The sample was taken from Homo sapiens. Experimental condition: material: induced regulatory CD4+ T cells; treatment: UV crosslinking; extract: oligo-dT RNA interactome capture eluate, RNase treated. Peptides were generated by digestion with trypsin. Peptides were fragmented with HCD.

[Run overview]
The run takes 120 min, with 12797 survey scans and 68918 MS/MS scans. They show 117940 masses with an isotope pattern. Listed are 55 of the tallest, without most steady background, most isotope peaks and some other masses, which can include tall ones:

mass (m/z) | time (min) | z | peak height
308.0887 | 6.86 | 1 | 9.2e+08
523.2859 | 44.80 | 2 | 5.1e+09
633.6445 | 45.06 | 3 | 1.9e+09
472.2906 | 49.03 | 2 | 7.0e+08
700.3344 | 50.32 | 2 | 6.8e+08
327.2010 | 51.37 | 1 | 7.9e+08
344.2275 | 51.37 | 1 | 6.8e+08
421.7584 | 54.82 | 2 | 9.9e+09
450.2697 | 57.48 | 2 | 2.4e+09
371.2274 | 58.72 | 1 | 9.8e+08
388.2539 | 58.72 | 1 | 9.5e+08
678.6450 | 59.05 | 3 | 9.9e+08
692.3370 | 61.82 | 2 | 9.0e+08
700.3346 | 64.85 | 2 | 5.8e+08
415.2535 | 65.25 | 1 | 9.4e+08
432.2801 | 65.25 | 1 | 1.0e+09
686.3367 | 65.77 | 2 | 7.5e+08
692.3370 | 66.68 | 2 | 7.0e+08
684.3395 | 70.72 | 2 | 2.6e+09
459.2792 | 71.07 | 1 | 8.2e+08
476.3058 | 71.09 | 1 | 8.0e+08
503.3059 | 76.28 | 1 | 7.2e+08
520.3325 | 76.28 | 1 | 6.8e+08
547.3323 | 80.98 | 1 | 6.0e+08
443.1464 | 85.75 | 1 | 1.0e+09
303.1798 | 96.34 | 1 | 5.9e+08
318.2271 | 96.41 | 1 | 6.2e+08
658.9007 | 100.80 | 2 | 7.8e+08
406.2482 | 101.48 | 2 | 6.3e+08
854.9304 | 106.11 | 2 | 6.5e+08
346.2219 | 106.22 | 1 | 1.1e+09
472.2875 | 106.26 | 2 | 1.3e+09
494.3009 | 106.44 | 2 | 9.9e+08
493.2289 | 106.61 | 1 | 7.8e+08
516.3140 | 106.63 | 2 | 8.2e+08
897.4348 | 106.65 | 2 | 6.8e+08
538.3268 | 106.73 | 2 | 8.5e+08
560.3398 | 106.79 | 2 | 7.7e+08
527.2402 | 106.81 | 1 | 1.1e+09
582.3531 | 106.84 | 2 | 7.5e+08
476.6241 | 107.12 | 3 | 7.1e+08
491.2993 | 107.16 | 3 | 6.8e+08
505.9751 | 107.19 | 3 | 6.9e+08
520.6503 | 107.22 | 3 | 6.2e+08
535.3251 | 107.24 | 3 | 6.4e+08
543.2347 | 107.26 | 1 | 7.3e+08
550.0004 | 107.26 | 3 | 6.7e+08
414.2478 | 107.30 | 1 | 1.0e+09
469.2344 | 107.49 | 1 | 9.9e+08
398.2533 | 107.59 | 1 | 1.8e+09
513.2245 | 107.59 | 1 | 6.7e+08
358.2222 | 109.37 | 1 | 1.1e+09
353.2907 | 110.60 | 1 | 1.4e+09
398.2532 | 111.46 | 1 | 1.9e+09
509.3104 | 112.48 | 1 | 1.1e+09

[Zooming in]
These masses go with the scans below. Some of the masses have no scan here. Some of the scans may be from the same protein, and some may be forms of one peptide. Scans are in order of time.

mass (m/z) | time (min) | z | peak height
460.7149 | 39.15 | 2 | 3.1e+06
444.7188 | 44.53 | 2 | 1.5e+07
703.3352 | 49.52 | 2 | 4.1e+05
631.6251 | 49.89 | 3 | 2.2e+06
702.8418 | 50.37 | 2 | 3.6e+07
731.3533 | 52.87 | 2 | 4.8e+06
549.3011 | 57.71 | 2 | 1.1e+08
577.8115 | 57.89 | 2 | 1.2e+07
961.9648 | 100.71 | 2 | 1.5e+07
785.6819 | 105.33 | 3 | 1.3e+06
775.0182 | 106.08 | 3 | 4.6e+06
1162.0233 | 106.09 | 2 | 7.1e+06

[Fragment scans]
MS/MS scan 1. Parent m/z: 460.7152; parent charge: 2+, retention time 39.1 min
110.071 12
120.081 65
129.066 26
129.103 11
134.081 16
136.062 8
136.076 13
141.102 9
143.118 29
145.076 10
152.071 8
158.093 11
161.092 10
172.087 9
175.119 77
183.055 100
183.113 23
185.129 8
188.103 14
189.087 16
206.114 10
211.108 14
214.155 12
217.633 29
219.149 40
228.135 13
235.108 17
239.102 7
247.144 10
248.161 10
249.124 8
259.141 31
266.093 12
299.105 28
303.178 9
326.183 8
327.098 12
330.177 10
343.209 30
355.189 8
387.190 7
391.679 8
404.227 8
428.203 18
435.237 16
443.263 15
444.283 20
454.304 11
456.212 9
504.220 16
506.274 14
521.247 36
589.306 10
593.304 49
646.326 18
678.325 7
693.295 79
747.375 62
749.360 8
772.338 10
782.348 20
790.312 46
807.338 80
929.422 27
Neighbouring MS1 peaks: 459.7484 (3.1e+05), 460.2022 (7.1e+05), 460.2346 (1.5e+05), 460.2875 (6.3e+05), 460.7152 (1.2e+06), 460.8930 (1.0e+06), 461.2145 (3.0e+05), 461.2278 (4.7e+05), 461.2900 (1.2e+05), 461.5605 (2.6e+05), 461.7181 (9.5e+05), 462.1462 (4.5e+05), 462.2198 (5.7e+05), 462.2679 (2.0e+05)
Best candidate: INGDW(diox)QR, probability 0.90
From: Leucine-rich PPR motif-containing protein, mitochondrial (LRPPRC, P42704)
What each peak is:
175.119  y1
303.178  y2
521.247  y3
693.295  y5
807.338  y6
228.135  b2
158.093  y1-17
504.220  y3-17
790.312  y6-17
211.108  b2-17

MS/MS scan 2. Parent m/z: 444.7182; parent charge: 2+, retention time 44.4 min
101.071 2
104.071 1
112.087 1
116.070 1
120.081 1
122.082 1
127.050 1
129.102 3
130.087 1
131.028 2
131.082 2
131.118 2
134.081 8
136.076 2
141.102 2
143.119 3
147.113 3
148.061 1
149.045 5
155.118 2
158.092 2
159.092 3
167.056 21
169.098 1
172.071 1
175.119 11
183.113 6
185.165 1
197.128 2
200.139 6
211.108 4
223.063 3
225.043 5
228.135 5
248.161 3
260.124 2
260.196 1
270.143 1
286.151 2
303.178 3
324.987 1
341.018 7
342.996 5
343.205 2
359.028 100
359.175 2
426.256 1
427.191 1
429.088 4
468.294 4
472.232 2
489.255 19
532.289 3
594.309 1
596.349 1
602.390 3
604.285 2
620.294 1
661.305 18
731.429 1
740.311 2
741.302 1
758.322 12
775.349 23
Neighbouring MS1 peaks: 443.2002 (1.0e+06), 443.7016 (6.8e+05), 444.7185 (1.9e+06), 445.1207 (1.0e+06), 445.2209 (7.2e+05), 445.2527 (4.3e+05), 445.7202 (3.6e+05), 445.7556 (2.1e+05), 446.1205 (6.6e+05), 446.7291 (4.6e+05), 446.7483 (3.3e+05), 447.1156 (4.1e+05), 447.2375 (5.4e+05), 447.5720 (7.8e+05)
Relative to scan 1, this peptide measures about 31.99 Da lighter. Shared peaks include that scan's b2, y1 and y2. Moved by the same mass: scan 1's y3 to 489.255, y5 to 661.305, y6 to 775.349.
Best candidate: INGDWQR, probability 0.99
From: Leucine-rich PPR motif-containing protein, mitochondrial (LRPPRC, P42704)
What each peak is:
175.119  y1
303.178  y2
489.255  y3
604.285  y4
661.305  y5
775.349  y6
228.135  b2
158.092  y1-17
286.151  y2-17
472.232  y3-17
758.322  y6-17
211.108  b2-17
200.139  a2
101.071  Q immonium
112.087  R-17 immonium
159.092  W immonium

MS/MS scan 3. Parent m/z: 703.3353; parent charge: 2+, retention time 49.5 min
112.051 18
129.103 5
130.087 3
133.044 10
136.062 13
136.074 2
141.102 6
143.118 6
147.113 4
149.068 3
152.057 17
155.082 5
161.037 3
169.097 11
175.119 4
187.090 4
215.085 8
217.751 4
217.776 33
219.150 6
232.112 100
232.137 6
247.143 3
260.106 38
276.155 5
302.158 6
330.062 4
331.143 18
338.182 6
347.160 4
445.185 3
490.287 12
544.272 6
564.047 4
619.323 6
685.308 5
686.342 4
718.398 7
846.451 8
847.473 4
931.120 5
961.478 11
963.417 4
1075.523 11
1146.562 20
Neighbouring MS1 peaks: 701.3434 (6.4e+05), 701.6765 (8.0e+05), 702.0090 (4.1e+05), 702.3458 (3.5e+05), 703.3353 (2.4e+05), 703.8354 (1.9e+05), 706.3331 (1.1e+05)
Best candidate: C(cam)VANN(deam)QVETLEK, probability 0.98
From: Leucine-rich PPR motif-containing protein, mitochondrial (LRPPRC, P42704)
What each peak is:
147.113  y1
276.155  y2
490.287  y4
619.323  y5
718.398  y6
846.451  y7
961.478  y8
1075.523  y9
1146.562  y10
260.106  b2
331.143  b3
445.185  b4
129.103  y1-18
130.087  y1-17
133.044  a1
232.112  a2

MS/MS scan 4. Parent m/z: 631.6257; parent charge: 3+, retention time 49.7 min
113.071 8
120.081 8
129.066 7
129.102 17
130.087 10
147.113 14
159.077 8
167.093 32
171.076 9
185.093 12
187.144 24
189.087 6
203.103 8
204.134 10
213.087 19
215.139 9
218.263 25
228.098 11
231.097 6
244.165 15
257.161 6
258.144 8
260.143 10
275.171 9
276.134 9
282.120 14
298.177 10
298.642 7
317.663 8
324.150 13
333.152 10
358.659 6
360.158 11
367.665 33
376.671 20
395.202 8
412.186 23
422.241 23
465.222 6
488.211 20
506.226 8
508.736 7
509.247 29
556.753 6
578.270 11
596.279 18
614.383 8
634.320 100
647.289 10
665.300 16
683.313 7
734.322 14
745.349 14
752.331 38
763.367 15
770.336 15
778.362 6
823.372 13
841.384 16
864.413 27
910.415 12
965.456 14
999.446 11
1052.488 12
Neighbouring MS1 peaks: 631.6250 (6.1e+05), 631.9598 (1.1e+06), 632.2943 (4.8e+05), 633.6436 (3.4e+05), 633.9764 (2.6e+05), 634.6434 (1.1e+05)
Best candidate: H(cam)SLNSSSASTTEPDFQK, probability 0.45; else (cam)-HSLNSSSASTTEPDFQK, probability 0.30
From: Leucine-rich PPR motif-containing protein, mitochondrial (LRPPRC, P42704), if the peptide is right
What each peak is (best match):
147.113  y1
275.171  y2
422.241  y3
634.320  y5
317.663  y5(2+)
763.367  y6
864.413  y7
965.456  y8
1052.488  y9
282.120  b2
395.202  b3
509.247  b4
596.279  b5
298.642  b5(2+)
683.313  b6
770.336  b7
841.384  b8
129.102  y1-18
130.087  y1-17
257.161  y2-18
258.144  y2-17
745.349  y6-18
578.270  b5-18
665.300  b6-18
333.152  b6-18(2+)
752.331  b7-18
376.671  b7-18(2+)
823.372  b8-18
412.186  b8-18(2+)
910.415  b9-18
506.226  b10-18(2+)
556.753  b11-18(2+)
167.093  a1
159.077  internal-SA
171.076  internal-ST-18
185.093  internal-PD-28
189.087  internal-ST
203.103  internal-TT
213.087  internal-PD
231.097  internal-TE
276.134  internal-FQ
360.158  internal-PDF
488.211  internal-PDFQ
120.081  F immonium

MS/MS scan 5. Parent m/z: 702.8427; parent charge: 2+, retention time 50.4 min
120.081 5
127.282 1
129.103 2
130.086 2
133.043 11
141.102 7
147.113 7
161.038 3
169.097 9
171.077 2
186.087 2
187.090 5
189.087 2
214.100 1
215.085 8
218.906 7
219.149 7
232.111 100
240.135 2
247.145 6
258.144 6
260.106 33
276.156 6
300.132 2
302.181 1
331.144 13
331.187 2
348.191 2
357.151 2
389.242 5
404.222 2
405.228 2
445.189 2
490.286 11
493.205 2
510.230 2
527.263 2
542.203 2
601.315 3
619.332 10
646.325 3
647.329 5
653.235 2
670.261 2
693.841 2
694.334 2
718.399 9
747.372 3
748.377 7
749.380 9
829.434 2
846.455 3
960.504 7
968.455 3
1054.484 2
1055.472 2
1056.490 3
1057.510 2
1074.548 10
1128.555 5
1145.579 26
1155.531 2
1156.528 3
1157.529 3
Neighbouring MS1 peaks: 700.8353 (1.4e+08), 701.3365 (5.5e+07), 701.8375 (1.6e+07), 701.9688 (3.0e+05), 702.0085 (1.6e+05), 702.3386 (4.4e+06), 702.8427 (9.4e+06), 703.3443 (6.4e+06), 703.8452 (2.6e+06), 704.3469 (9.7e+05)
Relative to scan 3, the neutral mass is about 0.99 Da lighter. The peaks in common include that scan's b3, b4, y1, y2, y4, y5, y6 and y7. Moved by the same mass: scan 3's y8 to 960.504, y9 to 1074.548, y10 to 1145.579.
Best candidate: C(cam)VANNQVETLEK, probability 0.99
From: Leucine-rich PPR motif-containing protein, mitochondrial (LRPPRC, P42704)
What each peak is:
147.113  y1
276.156  y2
389.242  y3
490.286  y4
619.332  y5
718.399  y6
846.455  y7
960.504  y8
1074.548  y9
1145.579  y10
260.106  b2
331.144  b3
445.189  b4
129.103  y1-18
130.086  y1-17
258.144  y2-18
601.315  y5-18
829.434  y7-17
1057.510  y9-17
1128.555  y10-17
542.203  b5-17
670.261  b6-17
133.043  a1
232.111  a2
693.841  p-18(2+)
694.334  p-17(2+)
186.087  internal-AN
300.132  internal-ANN
357.151  internal-NNQ

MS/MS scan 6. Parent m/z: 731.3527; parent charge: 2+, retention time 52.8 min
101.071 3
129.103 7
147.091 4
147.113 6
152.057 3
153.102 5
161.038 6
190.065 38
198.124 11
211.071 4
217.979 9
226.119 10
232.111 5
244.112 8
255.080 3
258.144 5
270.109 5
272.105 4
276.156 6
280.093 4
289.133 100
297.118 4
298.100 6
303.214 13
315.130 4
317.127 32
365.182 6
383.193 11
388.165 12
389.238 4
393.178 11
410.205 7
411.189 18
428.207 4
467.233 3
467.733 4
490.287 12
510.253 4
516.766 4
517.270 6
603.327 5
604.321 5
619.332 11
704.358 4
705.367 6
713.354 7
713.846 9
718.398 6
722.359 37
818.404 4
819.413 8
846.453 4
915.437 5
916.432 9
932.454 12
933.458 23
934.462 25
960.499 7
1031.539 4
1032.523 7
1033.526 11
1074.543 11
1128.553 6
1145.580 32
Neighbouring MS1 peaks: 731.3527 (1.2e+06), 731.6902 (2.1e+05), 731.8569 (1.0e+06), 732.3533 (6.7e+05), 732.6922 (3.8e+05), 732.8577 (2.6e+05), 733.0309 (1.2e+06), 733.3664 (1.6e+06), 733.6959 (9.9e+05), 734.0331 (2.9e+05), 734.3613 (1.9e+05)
Against scan 5, this peptide measures about 57.02 Da heavier. Recurring here: that scan's y3, y4, y5, y6, y7, y8, y9 and y10. Moved by the same mass: that scan's b2 to 317.127, b3 to 388.165.
Best candidate: (cam)-C(cam)VANNQVETLEK, probability 0.55
From: Leucine-rich PPR motif-containing protein, mitochondrial (LRPPRC, P42704), if the peptide is right
What each peak is:
147.113  y1
276.156  y2
389.238  y3
490.287  y4
619.332  y5
718.398  y6
846.453  y7
960.499  y8
1074.543  y9
1145.580  y10
317.127  b2
388.165  b3
129.103  y1-18
258.144  y2-18
1128.553  y10-17
190.065  a1
289.133  a2
101.071  Q immonium

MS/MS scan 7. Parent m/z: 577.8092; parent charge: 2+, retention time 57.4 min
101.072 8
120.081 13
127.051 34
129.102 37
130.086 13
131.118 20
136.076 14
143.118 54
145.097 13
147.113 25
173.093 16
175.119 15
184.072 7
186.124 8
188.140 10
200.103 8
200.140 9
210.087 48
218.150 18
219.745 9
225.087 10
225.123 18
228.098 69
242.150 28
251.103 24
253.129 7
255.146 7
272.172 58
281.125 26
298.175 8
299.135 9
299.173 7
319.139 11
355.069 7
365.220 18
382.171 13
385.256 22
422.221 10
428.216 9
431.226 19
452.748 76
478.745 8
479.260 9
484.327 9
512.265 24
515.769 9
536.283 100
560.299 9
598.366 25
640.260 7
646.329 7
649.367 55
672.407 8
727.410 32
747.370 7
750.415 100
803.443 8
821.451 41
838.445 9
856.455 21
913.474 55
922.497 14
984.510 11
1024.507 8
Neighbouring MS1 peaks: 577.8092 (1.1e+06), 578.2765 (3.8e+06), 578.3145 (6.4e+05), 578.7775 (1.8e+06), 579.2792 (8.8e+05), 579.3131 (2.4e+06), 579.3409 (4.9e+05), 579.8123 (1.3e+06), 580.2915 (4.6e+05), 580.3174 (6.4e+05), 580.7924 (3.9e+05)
Best candidate: IQE(cam)ENVIPR, probability 0.55; else (cam)-IQEENVIPR, probability 0.15
From: Leucine-rich PPR motif-containing protein, mitochondrial (LRPPRC, P42704), if the peptide is right
What each peak is (best match):
175.119  y1
272.172  y2
385.256  y3
484.327  y4
598.366  y5
727.410  y6
913.474  y7
242.150  b2
428.216  b3
255.146  y2-17
1024.507  y8-17
512.265  y8-18(2+)
225.123  b2-17
101.072  Q immonium

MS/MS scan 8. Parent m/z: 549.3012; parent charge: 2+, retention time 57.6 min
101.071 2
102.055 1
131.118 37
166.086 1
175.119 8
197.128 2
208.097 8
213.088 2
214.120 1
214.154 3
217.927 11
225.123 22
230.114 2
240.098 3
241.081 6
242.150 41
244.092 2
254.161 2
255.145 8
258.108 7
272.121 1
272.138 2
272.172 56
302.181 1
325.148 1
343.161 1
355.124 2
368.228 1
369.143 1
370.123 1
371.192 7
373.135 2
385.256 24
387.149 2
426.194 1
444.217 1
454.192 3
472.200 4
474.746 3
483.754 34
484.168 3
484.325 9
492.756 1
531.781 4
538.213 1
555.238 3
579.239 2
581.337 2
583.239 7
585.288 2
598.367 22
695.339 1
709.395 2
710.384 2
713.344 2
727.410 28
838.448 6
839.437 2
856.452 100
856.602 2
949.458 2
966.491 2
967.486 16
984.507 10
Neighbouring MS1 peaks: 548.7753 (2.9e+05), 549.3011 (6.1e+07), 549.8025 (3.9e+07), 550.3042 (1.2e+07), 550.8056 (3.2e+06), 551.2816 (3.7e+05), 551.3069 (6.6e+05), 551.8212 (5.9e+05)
Best candidate: IQEENVIPR, probability 0.99
From: Leucine-rich PPR motif-containing protein, mitochondrial (LRPPRC, P42704)
What each peak is:
175.119  y1
272.172  y2
385.256  y3
484.325  y4
598.367  y5
727.410  y6
856.452  y7
984.507  y8
492.756  y8(2+)
242.150  b2
371.192  b3
713.344  b6
254.161  y2-18
255.145  y2-17
368.228  y3-17
581.337  y5-17
709.395  y6-18
710.384  y6-17
838.448  y7-18
966.491  y8-18
967.486  y8-17
483.754  y8-18(2+)
225.123  b2-17
695.339  b6-18
214.154  a2
214.120  internal-NV
230.114  internal-QE-28
240.098  internal-QE-18
244.092  internal-EN
258.108  internal-QE
343.161  internal-ENV
355.124  internal-EEN-18
369.143  internal-QEE-18
373.135  internal-EEN
387.149  internal-QEE
472.200  internal-EENV
101.071  Q immonium
102.055  E immonium

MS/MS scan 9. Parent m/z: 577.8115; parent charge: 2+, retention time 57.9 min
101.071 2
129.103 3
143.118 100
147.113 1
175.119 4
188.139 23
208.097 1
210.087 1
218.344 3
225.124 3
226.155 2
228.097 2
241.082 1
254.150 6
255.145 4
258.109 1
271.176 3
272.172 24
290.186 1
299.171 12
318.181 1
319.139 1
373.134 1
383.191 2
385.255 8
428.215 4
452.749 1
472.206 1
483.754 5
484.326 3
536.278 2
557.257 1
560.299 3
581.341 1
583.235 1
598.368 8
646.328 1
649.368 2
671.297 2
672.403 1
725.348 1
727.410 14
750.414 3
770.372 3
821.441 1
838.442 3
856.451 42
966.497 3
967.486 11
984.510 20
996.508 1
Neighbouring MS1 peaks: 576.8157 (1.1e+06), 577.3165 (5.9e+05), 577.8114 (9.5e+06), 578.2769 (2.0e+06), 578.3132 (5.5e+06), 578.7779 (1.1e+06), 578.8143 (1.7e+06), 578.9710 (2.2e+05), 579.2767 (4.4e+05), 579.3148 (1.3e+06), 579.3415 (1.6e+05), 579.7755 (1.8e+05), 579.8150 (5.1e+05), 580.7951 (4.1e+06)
Against scan 8, this peptide measures about 57.02 Da heavier. The peaks in common include that scan's y1, y2, y3, y4, y5, y6, y7 and y8. Moved by the same mass: scan 8's b2 to 299.171, b3 to 428.215, b6 to 770.372.
Best candidate: (cam)-IQEENVIPR, probability 0.90
From: Leucine-rich PPR motif-containing protein, mitochondrial (LRPPRC, P42704)
What each peak is:
175.119  y1
272.172  y2
385.255  y3
484.326  y4
598.368  y5
727.410  y6
856.451  y7
984.510  y8
299.171  b2
428.215  b3
557.257  b4
671.297  b5
770.372  b6
255.145  y2-17
581.341  y5-17
838.442  y7-18
966.497  y8-18
967.486  y8-17
483.754  y8-18(2+)
143.118  a1
271.176  a2
258.109  internal-QE
373.134  internal-EEN
472.206  internal-EENV
101.071  Q immonium

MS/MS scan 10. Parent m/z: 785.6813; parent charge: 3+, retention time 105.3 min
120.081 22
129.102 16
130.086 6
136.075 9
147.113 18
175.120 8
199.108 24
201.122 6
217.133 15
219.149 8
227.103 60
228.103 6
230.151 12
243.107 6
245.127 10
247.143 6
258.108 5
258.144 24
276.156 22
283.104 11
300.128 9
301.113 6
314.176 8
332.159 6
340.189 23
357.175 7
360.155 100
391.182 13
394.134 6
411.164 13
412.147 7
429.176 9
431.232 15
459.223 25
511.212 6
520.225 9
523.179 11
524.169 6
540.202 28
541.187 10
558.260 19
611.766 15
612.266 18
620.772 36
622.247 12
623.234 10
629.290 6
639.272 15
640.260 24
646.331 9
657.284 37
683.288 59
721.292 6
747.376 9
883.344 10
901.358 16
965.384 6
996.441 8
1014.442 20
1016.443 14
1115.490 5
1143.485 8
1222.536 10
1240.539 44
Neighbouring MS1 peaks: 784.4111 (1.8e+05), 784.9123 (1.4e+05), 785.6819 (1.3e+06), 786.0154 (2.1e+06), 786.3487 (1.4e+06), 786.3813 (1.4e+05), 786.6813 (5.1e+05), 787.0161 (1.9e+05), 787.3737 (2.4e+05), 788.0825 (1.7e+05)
Best candidate: EGNQEVPFDVPELW(diox)YEDEK, probability 0.90
From: Leucine-rich PPR motif-containing protein, mitochondrial (LRPPRC, P42704)
What each peak is:
147.113  y1
276.156  y2
391.182  y3
520.225  y4
683.288  y5
901.358  y6
1014.442  y7
1143.485  y8
1240.539  y9
620.772  y9(2+)
301.113  b3
429.176  b4
657.284  b6
129.102  y1-18
130.086  y1-17
258.144  y2-18
883.344  y6-18
996.441  y7-18
1222.536  y9-18
611.766  y9-18(2+)
283.104  b3-18
411.164  b4-18
412.147  b4-17
540.202  b5-18
541.187  b5-17
639.272  b6-18
640.260  b6-17
629.290  a6
199.108  internal-PE-28
217.133  internal-PF-28
227.103  internal-PE
243.107  internal-NQ
245.127  internal-PF
258.108  internal-QE
300.128  internal-GNQ
332.159  internal-LW(diox)
340.189  internal-PEL
357.175  internal-QEV
360.155  internal-PFD
459.223  internal-VPFD
558.260  internal-PELW(diox)
120.081  F immonium
136.075  Y immonium
612.266  y9-18(2+) iso1

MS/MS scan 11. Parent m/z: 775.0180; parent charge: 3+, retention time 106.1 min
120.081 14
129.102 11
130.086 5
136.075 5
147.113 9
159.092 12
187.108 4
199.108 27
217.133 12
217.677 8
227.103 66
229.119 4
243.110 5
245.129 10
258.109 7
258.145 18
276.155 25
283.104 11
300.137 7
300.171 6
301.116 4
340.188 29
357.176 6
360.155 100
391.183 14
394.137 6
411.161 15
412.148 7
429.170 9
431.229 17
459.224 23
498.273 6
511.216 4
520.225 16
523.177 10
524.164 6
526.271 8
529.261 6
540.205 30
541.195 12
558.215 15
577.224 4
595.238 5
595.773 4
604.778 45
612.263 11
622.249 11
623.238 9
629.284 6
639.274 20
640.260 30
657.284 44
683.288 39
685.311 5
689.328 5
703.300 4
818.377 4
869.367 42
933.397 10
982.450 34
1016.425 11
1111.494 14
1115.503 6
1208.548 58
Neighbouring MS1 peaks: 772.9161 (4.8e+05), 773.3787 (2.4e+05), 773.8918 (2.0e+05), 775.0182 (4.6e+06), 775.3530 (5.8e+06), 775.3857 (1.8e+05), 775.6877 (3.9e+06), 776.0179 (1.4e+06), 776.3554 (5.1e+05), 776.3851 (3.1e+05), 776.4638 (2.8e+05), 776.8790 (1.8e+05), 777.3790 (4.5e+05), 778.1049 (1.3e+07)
Compared with scan 10, the neutral mass is about 31.99 Da lighter. The peaks in common include scan 10's b3, b4, b6, y1, y2, y3, y4 and y5. Moved by the same mass, divided by the ion's charge: that scan's y6 to 869.367, y7 to 982.450, y8 to 1111.494, y9 to 1208.548, y9(2+) to 604.778.
Best candidate: EGNQEVPFDVPELWYEDEK, probability 0.99
From: Leucine-rich PPR motif-containing protein, mitochondrial (LRPPRC, P42704)
What each peak is:
147.113  y1
276.155  y2
391.183  y3
520.225  y4
683.288  y5
869.367  y6
982.450  y7
1111.494  y8
1208.548  y9
604.778  y9(2+)
301.116  b3
429.170  b4
558.215  b5
657.284  b6
1016.425  b9
1115.503  b10
129.102  y1-18
130.086  y1-17
258.145  y2-18
595.773  y9-18(2+)
283.104  b3-18
411.161  b4-18
412.148  b4-17
540.205  b5-18
639.274  b6-18
640.260  b6-17
199.108  internal-PE-28
217.133  internal-PF-28
227.103  internal-PE
229.119  internal-EV
243.110  internal-NQ
245.129  internal-PF
258.109  internal-QE
300.171  internal-LW
340.188  internal-PEL
357.176  internal-QEV
360.155  internal-PFD
459.224  internal-VPFD
689.328  internal-PELWY
818.377  internal-PELWYE
120.081  F immonium
136.075  Y immonium
159.092  W immonium

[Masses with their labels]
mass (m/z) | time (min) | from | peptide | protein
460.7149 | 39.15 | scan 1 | INGDW(diox)QR | LRPPRC
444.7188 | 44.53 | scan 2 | INGDWQR | LRPPRC
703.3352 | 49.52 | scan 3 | C(cam)VANN(deam)QVETLEK | LRPPRC
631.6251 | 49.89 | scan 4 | H(cam)SLNSSSASTTEPDFQK (only a guess) | LRPPRC, if the peptide is right
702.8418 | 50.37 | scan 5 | C(cam)VANNQVETLEK | LRPPRC
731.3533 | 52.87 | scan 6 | (cam)-C(cam)VANNQVETLEK (uncertain) | LRPPRC, if the peptide is right
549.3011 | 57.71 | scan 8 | IQEENVIPR | LRPPRC
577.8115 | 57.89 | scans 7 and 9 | (cam)-IQEENVIPR | LRPPRC
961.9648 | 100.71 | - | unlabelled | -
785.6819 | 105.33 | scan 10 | EGNQEVPFDVPELW(diox)YEDEK | LRPPRC
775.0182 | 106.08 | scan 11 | EGNQEVPFDVPELWYEDEK | LRPPRC
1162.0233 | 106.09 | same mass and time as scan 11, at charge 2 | EGNQEVPFDVPELWYEDEK | LRPPRC

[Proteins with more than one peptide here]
- Scans 1, 2, 3, 5, 8, 9, 10 and 11: 4 peptides of Leucine-rich PPR motif-containing protein, mitochondrial (LRPPRC, P42704). These scans cover residues 930-941, 967-973, 981-989 and 1002-1020 of its 1394 residues. Scans 4, 6 and 7 may belong here too.